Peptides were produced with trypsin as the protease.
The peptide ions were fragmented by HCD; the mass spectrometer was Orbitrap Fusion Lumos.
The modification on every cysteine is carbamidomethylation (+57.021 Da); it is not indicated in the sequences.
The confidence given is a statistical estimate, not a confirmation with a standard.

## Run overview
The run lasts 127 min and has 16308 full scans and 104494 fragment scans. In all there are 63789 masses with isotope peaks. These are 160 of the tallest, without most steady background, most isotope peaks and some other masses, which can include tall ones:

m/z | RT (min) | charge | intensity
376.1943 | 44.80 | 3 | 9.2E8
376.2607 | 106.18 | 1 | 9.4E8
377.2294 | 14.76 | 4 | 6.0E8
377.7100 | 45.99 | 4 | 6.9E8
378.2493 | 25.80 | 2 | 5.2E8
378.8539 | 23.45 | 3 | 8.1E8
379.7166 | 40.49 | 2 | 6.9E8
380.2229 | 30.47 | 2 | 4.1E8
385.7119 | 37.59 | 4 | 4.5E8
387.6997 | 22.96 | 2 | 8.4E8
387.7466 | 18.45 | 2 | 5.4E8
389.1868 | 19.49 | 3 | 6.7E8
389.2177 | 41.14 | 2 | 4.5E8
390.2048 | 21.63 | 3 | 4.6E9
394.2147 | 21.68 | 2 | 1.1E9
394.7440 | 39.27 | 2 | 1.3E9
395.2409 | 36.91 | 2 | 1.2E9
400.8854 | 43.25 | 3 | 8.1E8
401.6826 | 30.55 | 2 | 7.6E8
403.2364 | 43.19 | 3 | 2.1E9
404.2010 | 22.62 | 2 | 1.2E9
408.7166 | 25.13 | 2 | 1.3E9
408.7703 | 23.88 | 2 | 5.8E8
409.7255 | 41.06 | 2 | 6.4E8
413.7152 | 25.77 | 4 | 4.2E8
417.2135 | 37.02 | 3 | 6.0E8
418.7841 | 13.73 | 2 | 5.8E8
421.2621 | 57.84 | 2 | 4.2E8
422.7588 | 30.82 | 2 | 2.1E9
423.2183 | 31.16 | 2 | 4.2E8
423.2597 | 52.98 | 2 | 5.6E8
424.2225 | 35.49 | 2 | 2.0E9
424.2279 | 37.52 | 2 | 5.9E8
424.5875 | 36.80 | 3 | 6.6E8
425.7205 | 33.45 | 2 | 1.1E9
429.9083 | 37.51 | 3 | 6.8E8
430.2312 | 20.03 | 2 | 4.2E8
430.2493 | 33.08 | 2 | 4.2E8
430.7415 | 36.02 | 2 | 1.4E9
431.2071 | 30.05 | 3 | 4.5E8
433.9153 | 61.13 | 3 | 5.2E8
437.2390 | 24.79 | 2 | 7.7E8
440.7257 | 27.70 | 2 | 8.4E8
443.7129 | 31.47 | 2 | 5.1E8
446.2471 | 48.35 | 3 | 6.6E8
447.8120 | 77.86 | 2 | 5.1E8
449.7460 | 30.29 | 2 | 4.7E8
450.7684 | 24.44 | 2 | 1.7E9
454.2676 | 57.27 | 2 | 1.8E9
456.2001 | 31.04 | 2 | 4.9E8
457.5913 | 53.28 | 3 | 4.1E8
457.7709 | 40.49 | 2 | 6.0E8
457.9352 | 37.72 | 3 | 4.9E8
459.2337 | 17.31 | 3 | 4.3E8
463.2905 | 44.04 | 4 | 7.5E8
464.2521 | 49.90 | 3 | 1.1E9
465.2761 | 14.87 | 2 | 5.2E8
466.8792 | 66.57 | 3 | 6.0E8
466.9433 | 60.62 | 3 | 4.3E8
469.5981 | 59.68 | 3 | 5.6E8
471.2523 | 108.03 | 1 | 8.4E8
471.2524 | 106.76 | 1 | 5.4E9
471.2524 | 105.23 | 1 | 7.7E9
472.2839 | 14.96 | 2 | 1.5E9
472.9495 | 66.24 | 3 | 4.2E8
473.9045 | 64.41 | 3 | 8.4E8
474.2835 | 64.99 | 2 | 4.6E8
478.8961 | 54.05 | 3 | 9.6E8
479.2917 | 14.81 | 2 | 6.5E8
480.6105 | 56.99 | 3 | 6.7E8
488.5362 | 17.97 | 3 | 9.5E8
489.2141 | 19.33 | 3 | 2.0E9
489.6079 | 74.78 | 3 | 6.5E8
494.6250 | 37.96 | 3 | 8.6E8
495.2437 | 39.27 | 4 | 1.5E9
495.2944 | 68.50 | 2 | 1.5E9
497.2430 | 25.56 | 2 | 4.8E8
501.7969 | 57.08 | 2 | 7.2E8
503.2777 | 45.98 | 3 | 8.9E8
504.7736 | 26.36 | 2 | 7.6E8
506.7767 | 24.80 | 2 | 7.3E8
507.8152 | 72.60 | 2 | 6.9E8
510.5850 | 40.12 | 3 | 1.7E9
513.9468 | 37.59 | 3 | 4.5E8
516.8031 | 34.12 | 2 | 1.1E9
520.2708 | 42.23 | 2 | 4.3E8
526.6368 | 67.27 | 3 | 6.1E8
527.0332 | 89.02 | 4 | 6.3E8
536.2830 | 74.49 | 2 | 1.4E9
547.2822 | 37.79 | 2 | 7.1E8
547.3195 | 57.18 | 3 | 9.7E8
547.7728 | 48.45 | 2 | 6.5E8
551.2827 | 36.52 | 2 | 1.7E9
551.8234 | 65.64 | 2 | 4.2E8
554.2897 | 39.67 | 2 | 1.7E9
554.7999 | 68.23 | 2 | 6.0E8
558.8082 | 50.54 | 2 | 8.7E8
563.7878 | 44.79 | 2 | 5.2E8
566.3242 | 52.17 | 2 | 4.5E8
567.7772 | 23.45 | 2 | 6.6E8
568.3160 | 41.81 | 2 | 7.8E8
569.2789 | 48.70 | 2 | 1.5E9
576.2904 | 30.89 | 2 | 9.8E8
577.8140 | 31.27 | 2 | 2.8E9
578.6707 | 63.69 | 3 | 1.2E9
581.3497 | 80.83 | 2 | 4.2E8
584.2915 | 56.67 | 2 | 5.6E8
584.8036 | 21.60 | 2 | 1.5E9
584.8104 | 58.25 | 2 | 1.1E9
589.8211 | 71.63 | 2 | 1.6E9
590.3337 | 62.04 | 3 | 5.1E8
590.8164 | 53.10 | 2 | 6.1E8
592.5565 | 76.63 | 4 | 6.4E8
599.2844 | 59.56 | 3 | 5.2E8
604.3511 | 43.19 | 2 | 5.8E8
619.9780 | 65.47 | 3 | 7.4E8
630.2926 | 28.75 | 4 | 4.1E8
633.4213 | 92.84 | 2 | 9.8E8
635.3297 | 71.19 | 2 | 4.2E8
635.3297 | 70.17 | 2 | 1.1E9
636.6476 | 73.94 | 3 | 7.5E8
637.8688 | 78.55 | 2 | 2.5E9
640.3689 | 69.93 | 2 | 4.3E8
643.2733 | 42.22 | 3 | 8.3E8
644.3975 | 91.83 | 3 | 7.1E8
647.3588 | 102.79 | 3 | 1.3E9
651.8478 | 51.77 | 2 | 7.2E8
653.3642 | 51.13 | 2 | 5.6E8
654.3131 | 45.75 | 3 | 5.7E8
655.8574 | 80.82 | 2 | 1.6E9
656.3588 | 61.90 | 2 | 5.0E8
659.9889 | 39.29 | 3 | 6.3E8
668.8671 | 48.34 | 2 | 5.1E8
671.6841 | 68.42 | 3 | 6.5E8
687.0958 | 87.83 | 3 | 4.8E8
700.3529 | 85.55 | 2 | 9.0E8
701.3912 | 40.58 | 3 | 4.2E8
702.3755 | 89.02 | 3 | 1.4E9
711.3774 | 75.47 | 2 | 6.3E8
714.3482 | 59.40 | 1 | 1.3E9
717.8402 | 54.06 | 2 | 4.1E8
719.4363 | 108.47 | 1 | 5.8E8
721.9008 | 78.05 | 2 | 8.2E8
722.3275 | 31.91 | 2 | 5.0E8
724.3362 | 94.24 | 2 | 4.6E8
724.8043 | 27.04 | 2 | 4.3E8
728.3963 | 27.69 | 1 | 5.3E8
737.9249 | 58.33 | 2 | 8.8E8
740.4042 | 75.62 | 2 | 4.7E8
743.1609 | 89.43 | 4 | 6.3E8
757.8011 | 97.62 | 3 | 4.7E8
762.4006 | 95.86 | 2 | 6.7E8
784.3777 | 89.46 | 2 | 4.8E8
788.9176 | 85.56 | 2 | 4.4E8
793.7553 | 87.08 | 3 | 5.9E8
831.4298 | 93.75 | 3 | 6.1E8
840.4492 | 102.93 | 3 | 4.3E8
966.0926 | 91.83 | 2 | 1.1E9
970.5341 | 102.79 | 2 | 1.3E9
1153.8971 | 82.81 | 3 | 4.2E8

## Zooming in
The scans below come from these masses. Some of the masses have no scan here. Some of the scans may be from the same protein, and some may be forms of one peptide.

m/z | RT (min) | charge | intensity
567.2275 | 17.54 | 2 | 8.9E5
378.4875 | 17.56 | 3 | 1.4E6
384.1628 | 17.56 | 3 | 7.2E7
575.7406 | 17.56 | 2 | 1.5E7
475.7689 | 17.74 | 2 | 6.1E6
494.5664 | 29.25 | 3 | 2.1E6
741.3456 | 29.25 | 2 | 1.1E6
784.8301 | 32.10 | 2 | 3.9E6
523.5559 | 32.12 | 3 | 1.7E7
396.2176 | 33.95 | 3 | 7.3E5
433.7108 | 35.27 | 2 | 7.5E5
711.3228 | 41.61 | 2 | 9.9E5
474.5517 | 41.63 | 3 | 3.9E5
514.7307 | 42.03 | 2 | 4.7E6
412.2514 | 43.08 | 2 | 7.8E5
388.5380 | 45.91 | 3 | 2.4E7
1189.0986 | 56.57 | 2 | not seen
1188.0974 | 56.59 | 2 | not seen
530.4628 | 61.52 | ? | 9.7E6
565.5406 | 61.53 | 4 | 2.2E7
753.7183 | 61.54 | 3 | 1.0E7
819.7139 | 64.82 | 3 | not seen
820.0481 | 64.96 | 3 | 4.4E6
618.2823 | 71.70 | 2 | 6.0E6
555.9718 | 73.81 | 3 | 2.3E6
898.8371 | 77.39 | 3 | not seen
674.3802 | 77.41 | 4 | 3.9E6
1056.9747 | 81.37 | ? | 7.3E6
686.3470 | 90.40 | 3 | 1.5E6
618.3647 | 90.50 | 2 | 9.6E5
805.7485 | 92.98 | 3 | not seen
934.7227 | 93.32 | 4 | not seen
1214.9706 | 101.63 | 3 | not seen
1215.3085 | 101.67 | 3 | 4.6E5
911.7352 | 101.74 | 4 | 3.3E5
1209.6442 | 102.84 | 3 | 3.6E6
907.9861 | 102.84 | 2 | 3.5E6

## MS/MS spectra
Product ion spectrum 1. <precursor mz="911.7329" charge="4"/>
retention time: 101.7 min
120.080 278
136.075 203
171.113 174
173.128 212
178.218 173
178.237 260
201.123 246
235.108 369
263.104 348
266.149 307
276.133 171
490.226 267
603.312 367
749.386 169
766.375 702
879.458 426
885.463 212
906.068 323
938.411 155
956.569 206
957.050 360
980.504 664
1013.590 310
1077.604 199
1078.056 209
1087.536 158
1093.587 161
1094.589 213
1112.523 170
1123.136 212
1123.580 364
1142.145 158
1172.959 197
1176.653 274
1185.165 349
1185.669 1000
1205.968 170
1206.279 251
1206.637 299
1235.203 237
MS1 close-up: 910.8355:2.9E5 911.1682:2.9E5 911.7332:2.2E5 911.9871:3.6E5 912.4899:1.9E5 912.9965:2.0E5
Marked peaks: 120.080 F immonium, 136.075 Y immonium, 173.128 a2, 201.123 b2, 490.226 y4, 603.312 y5, 766.375 y6, 879.458 y7, 980.504 y8, 1093.587 y9, 1094.589 y9 isotope
Ranking:
#1 SLEYLDLSFNQM(+15.99)TKLPSGLPVSLLTLYLDNNK with an M+1 precursor	55%

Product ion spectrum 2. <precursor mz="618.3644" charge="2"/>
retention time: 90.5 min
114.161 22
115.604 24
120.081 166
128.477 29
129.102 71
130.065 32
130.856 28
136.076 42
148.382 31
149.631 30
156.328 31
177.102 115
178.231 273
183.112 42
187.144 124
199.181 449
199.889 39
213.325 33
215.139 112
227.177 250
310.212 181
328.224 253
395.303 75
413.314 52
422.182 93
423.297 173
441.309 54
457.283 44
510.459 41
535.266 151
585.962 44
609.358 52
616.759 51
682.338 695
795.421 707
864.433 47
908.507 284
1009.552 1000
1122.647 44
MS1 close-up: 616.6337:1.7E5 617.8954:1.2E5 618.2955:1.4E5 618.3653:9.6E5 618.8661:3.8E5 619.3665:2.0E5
Marked peaks: 120.081 F immonium, 187.144 IT-CO internal, 199.181 a2, 215.139 IT internal, 227.177 b2, 310.212 b3-H2O, 328.224 b3, 413.314 a4, 422.182 y3, 423.297 b4-H2O, 441.309 b4, 535.266 y4, 609.358 precursor-H2O++, 682.338 y5, 795.421 y6, 908.507 y7, 1009.552 y8, 1122.647 y9
Ranking:
#1 LITILFLCSR	99%

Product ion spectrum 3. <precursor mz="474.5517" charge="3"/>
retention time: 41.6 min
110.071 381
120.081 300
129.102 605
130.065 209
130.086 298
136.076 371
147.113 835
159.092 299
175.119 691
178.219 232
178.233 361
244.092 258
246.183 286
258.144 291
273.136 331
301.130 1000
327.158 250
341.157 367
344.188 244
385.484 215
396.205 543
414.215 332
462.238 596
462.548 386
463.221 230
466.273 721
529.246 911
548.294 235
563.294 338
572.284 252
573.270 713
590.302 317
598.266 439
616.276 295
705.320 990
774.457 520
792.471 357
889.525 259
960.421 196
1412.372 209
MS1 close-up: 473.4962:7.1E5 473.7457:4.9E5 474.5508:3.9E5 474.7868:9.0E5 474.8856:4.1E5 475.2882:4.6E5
Marked peaks: 110.071 H immonium, 129.102 y1-H2O, 130.086 y1-NH3, 136.076 Y immonium, 147.113 y1, 159.092 W immonium, 244.092 DQ internal, 258.144 y2-H2O, 273.136 a2, 301.130 b2, 396.205 b3-H2O, 414.215 b3, 462.238 y3, 529.246 b4, 572.284 y4-H2O, 573.270 y4-NH3, 590.302 y4, 598.266 b5-H2O, 616.276 b5, 705.320 y5, 960.421 b8
Ranking:
#1 HYLDSTDQWEK	99%

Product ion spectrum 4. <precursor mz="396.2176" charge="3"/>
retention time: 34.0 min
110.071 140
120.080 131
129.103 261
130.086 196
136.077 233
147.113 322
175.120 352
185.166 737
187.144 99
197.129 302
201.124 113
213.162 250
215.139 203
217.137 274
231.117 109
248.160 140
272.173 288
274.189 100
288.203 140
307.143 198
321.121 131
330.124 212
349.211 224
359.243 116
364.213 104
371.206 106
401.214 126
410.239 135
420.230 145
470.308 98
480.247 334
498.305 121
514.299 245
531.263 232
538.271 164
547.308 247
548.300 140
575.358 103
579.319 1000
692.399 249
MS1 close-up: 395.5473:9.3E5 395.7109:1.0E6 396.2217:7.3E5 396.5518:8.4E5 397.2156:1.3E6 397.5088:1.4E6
Marked peaks: 110.071 H immonium, 175.120 y1, 272.173 y2, 401.214 y3, 514.299 y4
Ranking:
#1 GEHVLHLEPR	90%
Another precursor seems to contribute: VIVMTTK [z=2] - 147.113 y1, 213.162 b2, 248.160 y2, 349.211 y3, 480.247 y4, 579.319 y5, 692.399 y6

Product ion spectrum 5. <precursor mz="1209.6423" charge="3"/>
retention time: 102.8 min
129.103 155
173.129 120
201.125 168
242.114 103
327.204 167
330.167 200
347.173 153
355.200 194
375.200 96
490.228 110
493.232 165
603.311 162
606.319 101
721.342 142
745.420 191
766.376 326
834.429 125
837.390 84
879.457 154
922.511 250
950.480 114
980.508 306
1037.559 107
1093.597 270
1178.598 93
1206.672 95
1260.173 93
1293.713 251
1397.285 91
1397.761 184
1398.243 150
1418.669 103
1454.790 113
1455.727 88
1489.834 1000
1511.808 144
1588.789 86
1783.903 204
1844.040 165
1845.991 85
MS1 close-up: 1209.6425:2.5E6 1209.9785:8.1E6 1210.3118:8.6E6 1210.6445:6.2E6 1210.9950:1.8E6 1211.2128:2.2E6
Marked peaks: 129.103 y1-H2O, 173.129 a2, 201.125 b2, 242.114 PSG internal, 330.167 b3, 355.200 LPSG internal, 375.200 y3, 490.228 y4, 493.232 b4, 603.311 y5, 606.319 b5, 721.342 b6, 745.420 y13++, 766.376 y6, 834.429 b7, 879.457 y7, 922.511 y17++, 980.508 y8, 1093.597 y9, 1206.672 y10, 1293.713 y11, 1489.834 y13, 1783.903 b15, 1844.040 y17
Ranking:
#1 SLEYLDLSFNQMTKLPSGLPVSLLTLYLDNNK	99%

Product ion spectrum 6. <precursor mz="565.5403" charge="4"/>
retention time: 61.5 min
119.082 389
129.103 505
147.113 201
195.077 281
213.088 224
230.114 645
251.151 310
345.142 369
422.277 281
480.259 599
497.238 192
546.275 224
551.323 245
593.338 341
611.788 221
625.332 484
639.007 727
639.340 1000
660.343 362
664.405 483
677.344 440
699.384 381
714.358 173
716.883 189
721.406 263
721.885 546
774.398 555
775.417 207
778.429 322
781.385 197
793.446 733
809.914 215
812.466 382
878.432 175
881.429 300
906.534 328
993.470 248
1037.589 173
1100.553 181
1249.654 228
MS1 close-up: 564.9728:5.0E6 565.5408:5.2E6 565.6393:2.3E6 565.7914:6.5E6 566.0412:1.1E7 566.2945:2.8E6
Marked peaks: 129.103 y1-H2O, 147.113 y1, 213.088 b2-NH3, 230.114 b2, 345.142 b3, 422.277 y3, 497.238 b10-NH3++, 551.323 y4, 611.788 b12++, 625.332 y10++, 639.007 y17+++, 639.340 y17+++ isotope, 664.405 y5, 677.344 y18+++, 774.398 y13++, 793.446 y6, 809.914 y14++, 906.534 y7, 993.470 b10-NH3, 1249.654 y10
Ranking:
#1 TQDPAKAPNSPDMLEIEFKK	99%
Another precursor seems to contribute: VTNRDIICQIAYAR [z=3] - 480.259 y4, 699.384 b6, 721.406 y6, 812.466 b7, 881.429 y7, 1100.553 b9

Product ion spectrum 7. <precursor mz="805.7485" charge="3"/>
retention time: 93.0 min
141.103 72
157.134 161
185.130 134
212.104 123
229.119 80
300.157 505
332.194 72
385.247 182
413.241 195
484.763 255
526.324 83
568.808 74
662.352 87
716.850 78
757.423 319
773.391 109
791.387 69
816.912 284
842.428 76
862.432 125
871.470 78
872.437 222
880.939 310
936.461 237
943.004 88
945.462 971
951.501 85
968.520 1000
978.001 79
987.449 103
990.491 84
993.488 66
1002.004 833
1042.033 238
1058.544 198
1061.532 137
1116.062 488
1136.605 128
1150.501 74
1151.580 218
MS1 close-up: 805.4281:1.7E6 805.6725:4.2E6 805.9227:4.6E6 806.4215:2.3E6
Marked peaks: 157.134 a2, 185.130 b2, 229.119 DL internal, 300.157 b3, 332.194 y3, 385.247 a4, 413.241 b4, 526.324 b5, 662.352 y6, 716.850 y13++, 773.391 y14++, 791.387 y7, 816.912 y15++, 862.432 y8, 880.939 y16++, 936.461 y17-H2O++, 945.462 y17++, 990.491 y9, 993.488 y18-NH3++, 1002.004 y18++, 1058.544 y19++, 1061.532 y10, 1116.062 y20++, 1151.580 y21++
Ranking:
#1 LADLLEQSLEELAQAESKDQGK	99%

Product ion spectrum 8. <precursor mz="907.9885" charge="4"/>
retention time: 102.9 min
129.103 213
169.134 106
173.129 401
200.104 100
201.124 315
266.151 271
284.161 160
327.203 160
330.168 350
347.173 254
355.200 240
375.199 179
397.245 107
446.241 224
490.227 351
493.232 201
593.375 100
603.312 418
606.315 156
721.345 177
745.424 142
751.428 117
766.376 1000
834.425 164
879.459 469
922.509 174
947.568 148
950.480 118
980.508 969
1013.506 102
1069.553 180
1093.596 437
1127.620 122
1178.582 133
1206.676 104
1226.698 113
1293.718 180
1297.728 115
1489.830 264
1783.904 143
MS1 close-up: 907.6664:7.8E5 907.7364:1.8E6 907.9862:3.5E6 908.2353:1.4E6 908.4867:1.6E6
Marked peaks: 129.103 y1-H2O, 173.129 a2, 201.124 b2, 266.151 PVS-H2O internal, 284.161 PVS internal, 330.168 b3, 355.200 LPSG internal, 375.199 y3, 397.245 LPVS internal, 490.227 y4, 493.232 b4, 603.312 y5, 606.315 b5, 721.345 b6, 745.424 y13++, 766.376 y6, 834.425 b7, 879.459 y7, 922.509 y17++, 980.508 y8, 1069.553 b19++, 1093.596 y9, 1206.676 y10, 1293.718 y11, 1489.830 y13, 1783.904 b15
Ranking:
#1 SLEYLDLSFNQMTKLPSGLPVSLLTLYLDNNK with an M+2 precursor	98%

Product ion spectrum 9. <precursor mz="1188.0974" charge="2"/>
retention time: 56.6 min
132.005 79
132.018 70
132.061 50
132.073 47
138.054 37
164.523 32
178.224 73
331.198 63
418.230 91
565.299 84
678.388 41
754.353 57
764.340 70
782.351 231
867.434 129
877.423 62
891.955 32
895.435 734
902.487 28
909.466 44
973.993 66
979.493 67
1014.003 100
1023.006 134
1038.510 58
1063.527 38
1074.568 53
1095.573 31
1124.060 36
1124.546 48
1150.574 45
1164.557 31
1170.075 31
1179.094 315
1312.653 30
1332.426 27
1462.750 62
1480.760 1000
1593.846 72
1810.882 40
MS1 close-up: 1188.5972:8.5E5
Marked peaks: 331.198 y3, 418.230 y4, 565.299 y5, 678.388 y6, 754.353 a6, 764.340 b6-H2O, 782.351 b6, 867.434 a7, 877.423 b7-H2O, 895.435 b7, 902.487 y8, 909.466 y17++, 973.993 y18++, 979.493 b17++, 1014.003 b18-H2O++, 1023.006 b18++, 1038.510 y19++, 1063.527 b9, 1074.568 y10, 1164.557 b10, 1179.094 precursor-H2O++, 1312.653 y12, 1462.750 y14-H2O, 1480.760 y14, 1593.846 y15, 1810.882 b16
Ranking:
#1 WLEESHIPATHTASHIFSPSK	99%

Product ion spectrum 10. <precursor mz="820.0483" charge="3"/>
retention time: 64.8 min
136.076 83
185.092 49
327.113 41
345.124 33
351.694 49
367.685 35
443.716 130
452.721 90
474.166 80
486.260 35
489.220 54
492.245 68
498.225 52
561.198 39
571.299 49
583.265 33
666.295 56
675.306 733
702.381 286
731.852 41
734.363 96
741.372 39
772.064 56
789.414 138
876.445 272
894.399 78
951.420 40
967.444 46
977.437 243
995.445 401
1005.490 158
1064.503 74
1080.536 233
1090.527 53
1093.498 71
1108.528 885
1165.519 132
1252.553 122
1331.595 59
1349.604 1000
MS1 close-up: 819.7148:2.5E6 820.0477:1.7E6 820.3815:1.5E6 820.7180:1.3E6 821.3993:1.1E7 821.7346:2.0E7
Marked peaks: 136.076 Y immonium, 185.092 PS internal, 327.113 PSC-H2O internal, 345.124 PSC internal, 351.694 y6++, 367.685 b5++, 474.166 PSCE internal, 489.220 b7-H2O++, 492.245 y4, 498.225 b7++, 561.198 PSCES internal, 571.299 b4, 583.265 y10++, 666.295 y12-H2O++, 675.306 y12++, 702.381 y6, 731.852 y13++, 734.363 b5, 789.414 y7, 876.445 y8, 894.399 b6, 967.444 a7, 977.437 b7-H2O, 995.445 b7, 1005.490 y9, 1080.536 a8, 1090.527 b8-H2O, 1108.528 b8, 1165.519 y10, 1252.553 y11, 1331.595 y12-H2O, 1349.604 y12
Ranking:
#1 VRWEYCTIPSCESSPLSTER with an M+1 precursor	99%

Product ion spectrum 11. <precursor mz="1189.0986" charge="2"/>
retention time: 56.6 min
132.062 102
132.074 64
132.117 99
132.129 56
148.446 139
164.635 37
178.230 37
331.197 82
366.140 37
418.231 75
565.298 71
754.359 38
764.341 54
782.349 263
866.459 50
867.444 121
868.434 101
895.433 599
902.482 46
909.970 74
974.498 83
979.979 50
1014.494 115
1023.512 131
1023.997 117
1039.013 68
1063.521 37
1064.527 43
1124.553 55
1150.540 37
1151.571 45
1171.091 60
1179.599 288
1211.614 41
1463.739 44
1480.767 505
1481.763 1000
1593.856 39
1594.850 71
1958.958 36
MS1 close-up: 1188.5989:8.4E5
Marked peaks: 331.197 y3, 418.231 y4, 565.298 y5, 754.359 a6, 764.341 b6-H2O, 782.349 b6, 867.444 a7, 895.433 b7, 902.482 y8, 1063.521 b9, 1064.527 b9 isotope, 1179.599 precursor-NH3++, 1211.614 y11, 1463.739 y14-NH3, 1480.767 y14, 1481.763 y14 isotope, 1593.856 y15, 1594.850 y15 isotope
Ranking:
#1 WLEESHIPATHTASHIFSPSK with an M+2 precursor	90%

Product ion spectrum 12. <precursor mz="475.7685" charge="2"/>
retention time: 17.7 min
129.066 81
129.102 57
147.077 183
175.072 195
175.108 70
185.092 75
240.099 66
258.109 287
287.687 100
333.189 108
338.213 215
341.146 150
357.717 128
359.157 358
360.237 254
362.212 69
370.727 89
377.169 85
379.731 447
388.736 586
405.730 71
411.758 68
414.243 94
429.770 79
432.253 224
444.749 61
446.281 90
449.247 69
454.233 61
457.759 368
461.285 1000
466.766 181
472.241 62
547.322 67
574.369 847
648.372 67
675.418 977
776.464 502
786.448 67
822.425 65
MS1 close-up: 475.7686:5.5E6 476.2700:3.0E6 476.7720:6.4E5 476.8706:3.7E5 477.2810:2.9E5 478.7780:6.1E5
Marked peaks: 129.102 y1-H2O, 147.077 a2, 175.072 b2, 258.109 b3-H2O, 287.687 y5++, 338.213 y6++, 359.157 b4-H2O, 360.237 y3, 377.169 b4, 379.731 y7-H2O++, 388.736 y7++, 432.253 y8++, 461.285 y4, 466.766 precursor-H2O++, 472.241 b5-H2O, 574.369 y5, 675.418 y6, 776.464 y7
Ranking:
#1 SSTTITGRK	99%

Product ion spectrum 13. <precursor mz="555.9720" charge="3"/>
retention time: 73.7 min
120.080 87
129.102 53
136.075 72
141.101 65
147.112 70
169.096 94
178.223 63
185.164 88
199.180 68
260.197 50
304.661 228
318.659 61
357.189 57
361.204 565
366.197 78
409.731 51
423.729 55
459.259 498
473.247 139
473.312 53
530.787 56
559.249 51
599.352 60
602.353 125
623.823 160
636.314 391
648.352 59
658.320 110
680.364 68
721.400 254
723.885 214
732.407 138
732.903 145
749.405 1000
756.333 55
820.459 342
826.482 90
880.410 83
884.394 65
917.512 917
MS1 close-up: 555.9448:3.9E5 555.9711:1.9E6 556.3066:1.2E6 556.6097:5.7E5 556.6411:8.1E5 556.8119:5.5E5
Marked peaks: 120.080 F immonium, 129.102 y1-H2O, 136.075 Y immonium, 141.101 PA-CO internal, 147.112 y1, 169.096 PA internal, 260.197 y2, 318.659 b5++, 366.197 b6-H2O++, 423.729 b7++, 459.259 y8++, 473.247 b4, 473.312 y4, 559.249 PAFEN internal, 602.353 y5, 636.314 b5, 658.320 PAFENV internal, 721.400 a6, 723.885 y12-NH3++, 732.407 y12++, 732.903 y12++ isotope, 749.405 b6, 820.459 y7, 917.512 y8
Ranking:
#1 TTNRYLPAFENVLK	99%

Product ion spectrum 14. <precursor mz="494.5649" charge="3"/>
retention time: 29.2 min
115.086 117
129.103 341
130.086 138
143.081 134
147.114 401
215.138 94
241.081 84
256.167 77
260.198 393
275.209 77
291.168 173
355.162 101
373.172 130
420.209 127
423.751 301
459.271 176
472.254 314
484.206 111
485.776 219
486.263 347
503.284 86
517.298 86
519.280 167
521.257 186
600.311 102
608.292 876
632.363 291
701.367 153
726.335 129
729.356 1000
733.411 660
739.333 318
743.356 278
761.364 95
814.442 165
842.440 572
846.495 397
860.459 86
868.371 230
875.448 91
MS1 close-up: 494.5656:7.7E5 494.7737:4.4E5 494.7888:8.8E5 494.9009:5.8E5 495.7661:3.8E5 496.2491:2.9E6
Marked peaks: 129.103 y1-H2O, 130.086 y1-NH3, 147.114 y1, 291.168 y3, 355.162 b3-H2O, 373.172 b3, 420.209 y4, 486.263 b4, 521.257 y5, 608.292 y6, 726.335 b6-NH3, 739.333 y7, 743.356 b6, 868.371 y8
Ranking:
#1 DKELQEMSTEGSK	99%

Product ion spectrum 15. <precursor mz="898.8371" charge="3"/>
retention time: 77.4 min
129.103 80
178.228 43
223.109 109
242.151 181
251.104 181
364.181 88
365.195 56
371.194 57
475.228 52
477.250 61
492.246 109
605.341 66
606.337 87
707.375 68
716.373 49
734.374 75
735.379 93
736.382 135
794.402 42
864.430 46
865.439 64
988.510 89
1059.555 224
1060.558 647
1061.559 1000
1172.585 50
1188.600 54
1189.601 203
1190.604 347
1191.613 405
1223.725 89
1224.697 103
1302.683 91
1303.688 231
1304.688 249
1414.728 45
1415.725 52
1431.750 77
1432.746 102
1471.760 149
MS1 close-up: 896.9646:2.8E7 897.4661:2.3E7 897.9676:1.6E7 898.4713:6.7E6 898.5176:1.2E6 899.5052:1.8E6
Marked peaks: 129.103 y1-H2O, 736.382 y13++, 988.510 y9, 1223.725 b12, 1471.760 y13
Ranking:
#1 LAKPATLSQTIVPICLPDSGLSERK	60%

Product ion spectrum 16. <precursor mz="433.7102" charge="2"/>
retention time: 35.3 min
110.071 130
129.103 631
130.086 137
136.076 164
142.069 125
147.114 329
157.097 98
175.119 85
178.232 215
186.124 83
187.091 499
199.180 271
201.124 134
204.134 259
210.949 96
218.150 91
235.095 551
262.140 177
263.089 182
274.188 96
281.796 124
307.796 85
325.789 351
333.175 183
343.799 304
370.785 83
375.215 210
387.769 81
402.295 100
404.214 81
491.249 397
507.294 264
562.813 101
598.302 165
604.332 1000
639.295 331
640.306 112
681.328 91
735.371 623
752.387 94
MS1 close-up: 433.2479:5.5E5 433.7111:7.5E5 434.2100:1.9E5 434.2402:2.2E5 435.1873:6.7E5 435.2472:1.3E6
Marked peaks: 129.103 y1-H2O, 130.086 y1-NH3, 147.114 y1, 235.095 a2, 263.089 b2, 404.214 y3, 604.332 y5, 735.371 y6
Ranking:
#1 MMSIQEK	80%
#2 MMTQDIK	10%

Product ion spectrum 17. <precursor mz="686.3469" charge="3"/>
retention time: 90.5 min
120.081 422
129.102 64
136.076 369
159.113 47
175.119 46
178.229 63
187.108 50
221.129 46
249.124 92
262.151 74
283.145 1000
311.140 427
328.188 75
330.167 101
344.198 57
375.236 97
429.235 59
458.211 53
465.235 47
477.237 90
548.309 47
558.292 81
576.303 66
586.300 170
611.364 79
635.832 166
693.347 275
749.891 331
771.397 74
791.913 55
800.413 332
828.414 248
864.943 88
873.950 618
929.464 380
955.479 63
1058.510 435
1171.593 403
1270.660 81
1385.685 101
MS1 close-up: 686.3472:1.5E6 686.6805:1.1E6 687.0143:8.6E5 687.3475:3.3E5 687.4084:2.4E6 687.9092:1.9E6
Marked peaks: 120.081 F immonium, 136.076 Y immonium, 175.119 y1, 221.129 FT-CO internal, 249.124 FT internal, 262.151 y2, 283.145 a2, 311.140 b2, 328.188 LDV internal, 330.167 TLD internal, 375.236 y3, 429.235 TLDV internal, 458.211 b3, 465.235 y8++, 477.237 FTLD internal, 586.300 y10++, 611.364 y5, 635.832 y11++, 693.347 y12++, 749.891 y13++, 771.397 y6, 800.413 y14++, 828.414 y7, 864.943 y15-H2O++, 873.950 y15++, 929.464 y8, 955.479 y16++, 1058.510 y9, 1171.593 y10, 1270.660 y11, 1385.685 y12
Ranking:
#1 FYFTLDVLETGCHVLSR	99%

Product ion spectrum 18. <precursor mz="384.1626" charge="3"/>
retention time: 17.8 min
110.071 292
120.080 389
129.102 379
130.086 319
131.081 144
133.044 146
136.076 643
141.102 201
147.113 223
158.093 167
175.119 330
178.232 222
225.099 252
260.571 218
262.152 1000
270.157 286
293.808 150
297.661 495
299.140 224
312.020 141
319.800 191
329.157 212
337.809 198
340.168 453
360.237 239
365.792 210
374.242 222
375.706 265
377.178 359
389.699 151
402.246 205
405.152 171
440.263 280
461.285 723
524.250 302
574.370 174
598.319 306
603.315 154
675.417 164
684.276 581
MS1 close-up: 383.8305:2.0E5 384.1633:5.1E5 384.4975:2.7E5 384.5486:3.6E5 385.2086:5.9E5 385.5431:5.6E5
Marked peaks: 110.071 H immonium, 120.080 F immonium, 133.044 C(cam) immonium, 158.093 y1-NH3, 175.119 y1, 225.099 b2-H2O, 262.152 y2, 377.178 y3, 524.250 y4, 684.276 y5
Ranking:
#1 QNSHCFDSR	99%

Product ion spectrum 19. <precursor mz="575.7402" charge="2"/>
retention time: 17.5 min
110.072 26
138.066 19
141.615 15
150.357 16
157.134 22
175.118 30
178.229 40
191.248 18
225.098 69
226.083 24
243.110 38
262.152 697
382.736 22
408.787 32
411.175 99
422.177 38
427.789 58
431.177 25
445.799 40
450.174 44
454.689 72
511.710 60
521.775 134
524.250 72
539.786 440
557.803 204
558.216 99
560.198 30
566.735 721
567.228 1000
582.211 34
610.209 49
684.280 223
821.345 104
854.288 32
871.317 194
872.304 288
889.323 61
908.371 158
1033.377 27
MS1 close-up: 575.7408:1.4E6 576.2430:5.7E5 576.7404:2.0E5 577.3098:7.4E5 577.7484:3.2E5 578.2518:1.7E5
Same neutral mass as scan 18, at another charge and at about the same time. Recurring here: that scan's y1, y2, y4 and y5.
Marked peaks: 110.072 H immonium, 175.118 y1, 225.098 b2-H2O, 226.083 b2-NH3, 243.110 b2, 262.152 y2, 411.175 y6++, 450.174 b4-NH3, 454.689 y7++, 511.710 y8++, 524.250 y4, 560.198 HCFD internal, 566.735 precursor-H2O++, 567.228 precursor-NH3++, 610.209 b5-NH3, 684.280 y5, 821.345 y6, 871.317 b7-H2O, 872.304 b7-NH3, 889.323 b7, 908.371 y7
Ranking:
#1 QNSHCFDSR	99%

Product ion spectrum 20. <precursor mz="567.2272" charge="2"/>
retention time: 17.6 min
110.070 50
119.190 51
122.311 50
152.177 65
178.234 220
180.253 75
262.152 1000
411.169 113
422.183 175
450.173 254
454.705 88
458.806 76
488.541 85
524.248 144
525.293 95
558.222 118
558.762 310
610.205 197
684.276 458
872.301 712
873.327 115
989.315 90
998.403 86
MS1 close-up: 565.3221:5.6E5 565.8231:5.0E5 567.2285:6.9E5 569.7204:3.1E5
Against scan 19, the neutral mass is about 17.03 Da lighter. The peaks in common include that scan's y2, y4, y5 and y6++. Moved by the same mass: scan 19's b7 to 872.301.
Marked peaks: 110.070 H immonium, 262.152 y2, 411.169 y6++, 450.173 b4, 524.248 y4, 558.222 precursor-H2O++, 610.205 b5, 684.276 y5, 872.301 b7
Ranking:
#1 (-17.03)-QNSHCFDSR	99%

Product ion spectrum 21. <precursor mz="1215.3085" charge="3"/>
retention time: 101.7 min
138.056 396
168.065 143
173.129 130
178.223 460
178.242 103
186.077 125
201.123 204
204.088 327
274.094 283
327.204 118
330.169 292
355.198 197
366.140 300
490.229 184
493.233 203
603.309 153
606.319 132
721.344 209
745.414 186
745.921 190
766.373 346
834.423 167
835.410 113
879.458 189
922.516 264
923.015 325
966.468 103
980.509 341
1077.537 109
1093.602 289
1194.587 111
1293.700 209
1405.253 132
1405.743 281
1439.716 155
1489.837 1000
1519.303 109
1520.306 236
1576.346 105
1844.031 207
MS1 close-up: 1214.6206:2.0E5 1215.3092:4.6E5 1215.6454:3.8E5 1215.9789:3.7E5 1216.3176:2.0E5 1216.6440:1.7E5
Marked peaks: 173.129 a2, 201.123 b2, 330.169 b3, 355.198 LPSG internal, 490.229 y4, 493.233 b4, 603.309 y5, 606.319 b5, 721.344 b6, 745.414 y13++, 745.921 y13++ isotope, 766.373 y6, 834.423 b7, 879.458 y7, 922.516 y17++, 923.015 y17++ isotope, 980.509 y8, 1077.537 b19++, 1093.602 y9, 1293.700 y11, 1405.253 y25++, 1489.837 y13, 1519.303 y27++, 1844.031 y17
Ranking:
#1 SLEYLDLSFNQM(+15.99)TKLPSGLPVSLLTLYLDNNK with an M+1 precursor	90%

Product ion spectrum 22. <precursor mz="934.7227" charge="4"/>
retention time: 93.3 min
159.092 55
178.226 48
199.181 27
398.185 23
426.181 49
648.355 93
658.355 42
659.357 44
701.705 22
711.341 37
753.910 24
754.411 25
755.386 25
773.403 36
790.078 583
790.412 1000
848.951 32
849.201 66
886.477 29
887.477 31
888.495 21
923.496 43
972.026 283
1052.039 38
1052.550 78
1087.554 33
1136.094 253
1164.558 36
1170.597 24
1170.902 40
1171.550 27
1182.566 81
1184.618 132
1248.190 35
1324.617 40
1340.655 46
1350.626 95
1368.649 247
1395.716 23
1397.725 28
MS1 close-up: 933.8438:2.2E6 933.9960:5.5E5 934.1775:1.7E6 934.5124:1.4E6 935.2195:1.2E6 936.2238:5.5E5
Marked peaks: 159.092 W immonium, 199.181 a2, 426.181 PPAC internal, 648.355 y17+++, 701.705 y18+++, 753.910 y13++, 754.411 y13++ isotope, 790.078 y21+++, 790.412 y21+++ isotope, 923.496 y16++, 972.026 y17++, 1052.039 y18++, 1087.554 y19++, 1136.094 y20++, 1164.558 b11-H2O, 1182.566 b11, 1184.618 y21++, 1340.655 a12, 1350.626 b12-H2O, 1368.649 b12
Ranking:
#1 LIDALESHSDTWPPACPPLEPARLEEITGFFAR	90%

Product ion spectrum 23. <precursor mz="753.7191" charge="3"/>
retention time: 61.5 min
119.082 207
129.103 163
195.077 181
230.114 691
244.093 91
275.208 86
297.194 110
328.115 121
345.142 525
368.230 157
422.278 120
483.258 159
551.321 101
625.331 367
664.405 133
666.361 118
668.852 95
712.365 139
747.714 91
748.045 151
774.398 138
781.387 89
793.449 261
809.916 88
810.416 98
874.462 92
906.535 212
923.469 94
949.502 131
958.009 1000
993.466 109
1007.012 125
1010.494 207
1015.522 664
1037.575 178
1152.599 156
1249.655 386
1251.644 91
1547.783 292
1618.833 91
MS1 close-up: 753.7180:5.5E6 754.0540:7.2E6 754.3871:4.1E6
Same neutral mass as scan 6, in a different charge state and at about the same time. The peaks in common include scan 6's y4, y5, y6, y7, y10, y10++, y13++ and y14++.
Marked peaks: 129.103 y1-H2O, 230.114 b2, 244.093 QD internal, 275.208 y2, 297.194 PAK internal, 328.115 b3-NH3, 345.142 b3, 368.230 PAKA internal, 422.278 y3, 551.321 y4, 625.331 y10++, 664.405 y5, 668.852 y11++, 712.365 b7, 747.714 precursor-H2O+++, 748.045 precursor-NH3+++, 774.398 y13++, 793.449 y6, 809.916 y14++, 810.416 y14++ isotope, 906.535 y7, 923.469 b9, 949.502 y17-NH3++, 958.009 y17++, 993.466 b10-NH3, 1007.012 y18-NH3++, 1010.494 b10, 1015.522 y18++, 1037.575 y8, 1152.599 y9, 1249.655 y10, 1547.783 y13, 1618.833 y14
Ranking:
#1 TQDPAKAPNSPDMLEIEFKK	99%

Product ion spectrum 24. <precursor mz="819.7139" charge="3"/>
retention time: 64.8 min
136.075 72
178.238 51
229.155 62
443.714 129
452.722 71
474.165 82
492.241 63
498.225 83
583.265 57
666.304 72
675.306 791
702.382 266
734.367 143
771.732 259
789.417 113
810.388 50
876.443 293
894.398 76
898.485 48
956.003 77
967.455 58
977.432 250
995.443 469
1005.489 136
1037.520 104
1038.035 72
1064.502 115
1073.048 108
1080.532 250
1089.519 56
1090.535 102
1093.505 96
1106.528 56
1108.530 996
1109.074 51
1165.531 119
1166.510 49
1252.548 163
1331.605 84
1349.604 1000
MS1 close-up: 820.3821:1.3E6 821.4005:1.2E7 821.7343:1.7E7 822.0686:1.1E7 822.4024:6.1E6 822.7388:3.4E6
Marked peaks: 136.075 Y immonium, 474.165 PSCE internal, 492.241 y4, 498.225 b7++, 583.265 y10++, 666.304 y12-H2O++, 675.306 y12++, 702.382 y6, 734.367 b5, 789.417 y7, 876.443 y8, 894.398 b6, 967.455 a7, 977.432 b7-H2O, 995.443 b7, 1005.489 y9, 1080.532 a8, 1090.535 b8-H2O, 1108.530 b8, 1165.531 y10, 1252.548 y11, 1331.605 y12-H2O, 1349.604 y12
Ranking:
#1 VRWEYCTIPSCESSPLSTER	99%

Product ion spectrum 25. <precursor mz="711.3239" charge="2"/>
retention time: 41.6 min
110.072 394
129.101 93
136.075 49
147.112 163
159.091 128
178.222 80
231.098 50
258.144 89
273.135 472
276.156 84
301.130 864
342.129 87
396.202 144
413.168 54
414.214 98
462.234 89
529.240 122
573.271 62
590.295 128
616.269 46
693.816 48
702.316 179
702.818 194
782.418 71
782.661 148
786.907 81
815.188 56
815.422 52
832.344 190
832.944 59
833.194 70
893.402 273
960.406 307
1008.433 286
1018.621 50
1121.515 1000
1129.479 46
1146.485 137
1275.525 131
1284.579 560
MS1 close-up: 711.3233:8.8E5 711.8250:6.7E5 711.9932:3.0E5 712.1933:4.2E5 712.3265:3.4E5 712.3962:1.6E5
Same neutral mass as scan 3, at another charge and at about the same time. Recurring here: that scan's b2, b3, b4, b5, b8, y1, y3 and y4.
Marked peaks: 110.072 H immonium, 129.101 y1-H2O, 136.075 Y immonium, 147.112 y1, 159.091 W immonium, 258.144 y2-H2O, 273.135 a2, 276.156 y2, 301.130 b2, 396.202 b3-H2O, 414.214 b3, 462.234 y3, 529.240 b4, 573.271 y4-NH3, 590.295 y4, 616.269 b5, 702.316 precursor-H2O++, 702.818 precursor-NH3++, 832.344 b7, 893.402 y7, 960.406 b8, 1008.433 y8, 1121.515 y9, 1146.485 b9, 1275.525 b10, 1284.579 y10
Ranking:
#1 HYLDSTDQWEK	99%

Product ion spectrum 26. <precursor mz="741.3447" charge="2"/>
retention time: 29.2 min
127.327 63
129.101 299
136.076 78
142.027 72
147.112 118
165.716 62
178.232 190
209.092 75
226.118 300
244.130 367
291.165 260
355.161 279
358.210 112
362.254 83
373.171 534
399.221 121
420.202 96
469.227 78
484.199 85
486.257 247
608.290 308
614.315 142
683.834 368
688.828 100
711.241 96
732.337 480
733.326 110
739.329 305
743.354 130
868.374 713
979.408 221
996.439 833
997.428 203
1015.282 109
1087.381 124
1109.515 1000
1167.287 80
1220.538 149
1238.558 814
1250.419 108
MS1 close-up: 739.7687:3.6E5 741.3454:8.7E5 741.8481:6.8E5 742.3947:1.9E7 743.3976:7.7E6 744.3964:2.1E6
Same neutral mass as scan 14, in a different charge state and at about the same time. Recurring here: scan 14's b4, b6, y1, y3, y4, y6, y7 and y8.
Marked peaks: 129.101 y1-H2O, 147.112 y1, 226.118 b2-H2O, 244.130 b2, 291.165 y3, 355.161 b3-H2O, 373.171 b3, 420.202 y4, 469.227 b4-NH3, 486.257 b4, 608.290 y6, 614.315 b5, 683.834 y12++, 732.337 precursor-H2O++, 739.329 y7, 743.354 b6, 868.374 y8, 979.408 y9-NH3, 996.439 y9, 1109.515 y10, 1220.538 y11-H2O, 1238.558 y11
Ranking:
#1 DKELQEMSTEGSK	99%

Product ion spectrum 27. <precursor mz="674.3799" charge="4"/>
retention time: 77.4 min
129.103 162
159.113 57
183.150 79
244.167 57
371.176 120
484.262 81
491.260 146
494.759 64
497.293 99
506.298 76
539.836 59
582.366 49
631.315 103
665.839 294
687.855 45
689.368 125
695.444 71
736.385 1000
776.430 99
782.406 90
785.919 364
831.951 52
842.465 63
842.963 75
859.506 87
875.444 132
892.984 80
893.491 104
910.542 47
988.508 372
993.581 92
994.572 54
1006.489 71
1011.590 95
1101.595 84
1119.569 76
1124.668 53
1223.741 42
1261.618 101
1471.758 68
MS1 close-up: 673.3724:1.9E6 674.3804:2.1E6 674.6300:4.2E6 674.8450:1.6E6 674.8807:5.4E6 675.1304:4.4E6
Marked peaks: 129.103 y1-H2O, 371.176 PIC internal, 484.262 PICL internal, 491.260 y13+++, 494.759 y9++, 497.293 b10-H2O++, 506.298 b10++, 582.366 b6, 631.315 y11++, 687.855 y12++, 695.444 b7, 736.385 y13++, 776.430 y7, 785.919 y14++, 842.465 y15++, 842.963 y15++ isotope, 892.984 y16++, 893.491 y16++ isotope, 910.542 b9, 988.508 y9, 993.581 b10-H2O, 994.572 b10-NH3, 1011.590 b10, 1101.595 y10, 1124.668 b11, 1223.741 b12, 1261.618 y11, 1471.758 y13
Ranking:
#1 LAKPATLSQTIVPICLPDSGLSERK	90%

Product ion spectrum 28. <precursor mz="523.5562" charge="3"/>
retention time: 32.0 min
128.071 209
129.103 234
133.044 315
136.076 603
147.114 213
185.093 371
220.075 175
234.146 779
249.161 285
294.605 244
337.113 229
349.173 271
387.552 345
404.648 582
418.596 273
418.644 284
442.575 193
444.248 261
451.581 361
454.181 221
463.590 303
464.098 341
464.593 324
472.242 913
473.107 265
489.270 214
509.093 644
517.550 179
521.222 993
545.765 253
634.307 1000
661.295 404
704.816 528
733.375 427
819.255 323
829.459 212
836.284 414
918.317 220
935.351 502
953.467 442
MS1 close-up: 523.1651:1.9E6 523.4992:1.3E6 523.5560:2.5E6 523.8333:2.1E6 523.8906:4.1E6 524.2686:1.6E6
Marked peaks: 129.103 y1-H2O, 133.044 a1, 136.076 Y immonium, 147.114 y1, 220.075 a2, 234.146 y2, 337.113 b6++, 349.173 y3, 418.644 b7++, 517.550 precursor-H2O+++, 521.222 y5, 545.765 y10++, 634.307 y6, 661.295 y12++, 704.816 y13++, 733.375 y7, 836.284 b7, 935.351 b8, 953.467 y9
Ranking:
#1 CSCAHGYVLGDDSK	99%

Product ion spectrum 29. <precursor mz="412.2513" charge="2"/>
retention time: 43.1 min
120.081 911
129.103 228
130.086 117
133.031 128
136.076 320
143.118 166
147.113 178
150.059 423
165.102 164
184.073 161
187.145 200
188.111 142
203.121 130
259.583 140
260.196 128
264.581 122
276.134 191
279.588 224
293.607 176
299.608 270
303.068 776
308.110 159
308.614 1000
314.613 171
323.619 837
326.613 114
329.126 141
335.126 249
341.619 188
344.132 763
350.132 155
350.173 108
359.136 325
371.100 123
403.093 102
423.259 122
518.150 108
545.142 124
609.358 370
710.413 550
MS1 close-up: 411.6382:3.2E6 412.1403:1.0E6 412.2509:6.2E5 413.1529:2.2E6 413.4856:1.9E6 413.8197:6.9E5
Marked peaks: 129.103 y1-H2O, 130.086 y1-NH3, 136.076 Y immonium, 147.113 y1, 187.145 a2, 260.196 y2, 423.259 y3, 609.358 y5, 710.413 y6
Ranking:
#1 ITSVYLK	98%

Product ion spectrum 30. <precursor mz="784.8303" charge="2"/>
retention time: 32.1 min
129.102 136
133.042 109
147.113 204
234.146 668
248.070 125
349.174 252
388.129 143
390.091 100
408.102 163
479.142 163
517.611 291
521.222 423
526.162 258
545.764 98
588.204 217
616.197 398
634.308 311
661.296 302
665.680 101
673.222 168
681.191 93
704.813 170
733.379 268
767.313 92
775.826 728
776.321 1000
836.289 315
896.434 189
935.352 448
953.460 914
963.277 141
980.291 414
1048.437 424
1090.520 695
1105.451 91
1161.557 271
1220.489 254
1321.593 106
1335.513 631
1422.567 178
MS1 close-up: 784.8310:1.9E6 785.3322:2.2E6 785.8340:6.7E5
Same neutral mass as scan 28, in a different charge state and at about the same time. Shared peaks include that scan's y3, y5, y6, y7, y9, y10++, y12++ and y13++.
Marked peaks: 129.102 y1-H2O, 133.042 a1, 147.113 y1, 234.146 y2, 248.070 b2, 349.174 y3, 390.091 b3-H2O, 408.102 b3, 479.142 b4, 521.222 y5, 545.764 y10++, 588.204 a5, 616.197 b5, 634.308 y6, 661.296 y12++, 673.222 b6, 704.813 y13++, 733.379 y7, 775.826 precursor-H2O++, 776.321 precursor-NH3++, 836.289 b7, 896.434 y8, 935.352 b8, 953.460 y9, 1048.437 b9, 1090.520 y10, 1105.451 b10, 1161.557 y11, 1220.489 b11, 1321.593 y12, 1335.513 b12
Ranking:
#1 CSCAHGYVLGDDSK	99%

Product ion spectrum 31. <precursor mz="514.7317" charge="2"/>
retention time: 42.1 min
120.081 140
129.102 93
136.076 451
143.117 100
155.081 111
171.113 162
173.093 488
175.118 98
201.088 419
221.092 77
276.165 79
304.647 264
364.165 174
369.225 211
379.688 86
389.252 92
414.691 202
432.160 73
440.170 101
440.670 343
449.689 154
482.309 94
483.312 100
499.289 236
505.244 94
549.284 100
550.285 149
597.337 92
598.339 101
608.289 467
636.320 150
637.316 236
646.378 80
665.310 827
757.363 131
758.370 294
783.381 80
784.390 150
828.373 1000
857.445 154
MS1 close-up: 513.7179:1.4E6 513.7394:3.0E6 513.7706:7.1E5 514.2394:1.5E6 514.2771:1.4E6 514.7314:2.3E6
Marked peaks: 120.081 F immonium, 129.102 y1-H2O, 136.076 Y immonium, 155.081 GP internal, 173.093 a2, 201.088 b2, 221.092 YG internal, 304.647 y5++, 364.165 y3, 414.691 y7++, 608.289 y5, 665.310 y6, 828.373 y7
Ranking:
#1 AEYGPFCGK	99%
Another precursor seems to contribute: ENFSCLTR [z=2] - 175.118 y1, 276.165 y2, 389.252 y3, 549.284 y4, 636.320 y5, 783.381 y6

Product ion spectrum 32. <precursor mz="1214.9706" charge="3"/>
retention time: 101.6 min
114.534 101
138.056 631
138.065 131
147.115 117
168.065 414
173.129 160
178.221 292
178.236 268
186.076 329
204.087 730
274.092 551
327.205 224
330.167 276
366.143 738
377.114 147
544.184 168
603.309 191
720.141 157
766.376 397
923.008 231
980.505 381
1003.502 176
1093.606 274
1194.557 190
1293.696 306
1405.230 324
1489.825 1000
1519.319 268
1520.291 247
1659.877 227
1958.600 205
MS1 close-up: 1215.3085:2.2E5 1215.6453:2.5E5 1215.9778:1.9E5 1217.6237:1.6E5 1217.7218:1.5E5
Relative to scan 5, the neutral mass is about 15.98 Da heavier. The peaks in common include scan 5's b3, y5, y6, y8, y9, y11 and y13.
Marked peaks: 147.115 y1, 173.129 a2, 330.167 b3, 603.309 y5, 766.376 y6, 980.505 y8, 1093.606 y9, 1293.696 y11, 1405.230 y25++, 1489.825 y13, 1519.319 y27++
Ranking:
#1 SLEYLDLSFNQM(+15.99)TKLPSGLPVSLLTLYLDNNK	90%

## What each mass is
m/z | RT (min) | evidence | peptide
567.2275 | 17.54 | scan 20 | (-17.03)-QNSHCFDSR
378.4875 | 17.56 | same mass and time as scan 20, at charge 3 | (-17.03)-QNSHCFDSR
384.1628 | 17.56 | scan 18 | QNSHCFDSR
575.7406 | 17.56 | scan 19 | QNSHCFDSR
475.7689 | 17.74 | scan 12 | SSTTITGRK
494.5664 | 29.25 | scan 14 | DKELQEMSTEGSK
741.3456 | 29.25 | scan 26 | DKELQEMSTEGSK
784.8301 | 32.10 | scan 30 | CSCAHGYVLGDDSK
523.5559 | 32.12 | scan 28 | CSCAHGYVLGDDSK
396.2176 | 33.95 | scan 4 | GEHVLHLEPR
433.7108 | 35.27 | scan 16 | MMSIQEK (uncertain)
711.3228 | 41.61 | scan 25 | HYLDSTDQWEK
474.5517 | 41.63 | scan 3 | HYLDSTDQWEK
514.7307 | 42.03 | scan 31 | AEYGPFCGK
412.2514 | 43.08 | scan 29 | ITSVYLK
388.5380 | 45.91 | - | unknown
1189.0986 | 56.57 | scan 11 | WLEESHIPATHTASHIFSPSK with an M+2 precursor
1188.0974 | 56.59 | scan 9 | WLEESHIPATHTASHIFSPSK
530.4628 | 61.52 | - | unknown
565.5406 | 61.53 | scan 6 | TQDPAKAPNSPDMLEIEFKK
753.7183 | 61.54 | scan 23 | TQDPAKAPNSPDMLEIEFKK
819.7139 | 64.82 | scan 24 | VRWEYCTIPSCESSPLSTER
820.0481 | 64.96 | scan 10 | VRWEYCTIPSCESSPLSTER with an M+1 precursor
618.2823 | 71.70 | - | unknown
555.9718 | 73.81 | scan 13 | TTNRYLPAFENVLK
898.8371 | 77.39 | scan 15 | LAKPATLSQTIVPICLPDSGLSERK (uncertain)
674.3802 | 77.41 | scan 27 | LAKPATLSQTIVPICLPDSGLSERK
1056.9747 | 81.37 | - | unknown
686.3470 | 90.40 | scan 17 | FYFTLDVLETGCHVLSR
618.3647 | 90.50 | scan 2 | LITILFLCSR
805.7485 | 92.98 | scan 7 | LADLLEQSLEELAQAESKDQGK
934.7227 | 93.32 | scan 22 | LIDALESHSDTWPPACPPLEPARLEEITGFFAR
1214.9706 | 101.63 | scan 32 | SLEYLDLSFNQM(+15.99)TKLPSGLPVSLLTLYLDNNK
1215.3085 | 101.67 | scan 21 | SLEYLDLSFNQM(+15.99)TKLPSGLPVSLLTLYLDNNK with an M+1 precursor
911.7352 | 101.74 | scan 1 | SLEYLDLSFNQM(+15.99)TKLPSGLPVSLLTLYLDNNK with an M+1 precursor (uncertain)
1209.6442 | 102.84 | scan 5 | SLEYLDLSFNQMTKLPSGLPVSLLTLYLDNNK
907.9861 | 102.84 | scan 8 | SLEYLDLSFNQMTKLPSGLPVSLLTLYLDNNK with an M+2 precursor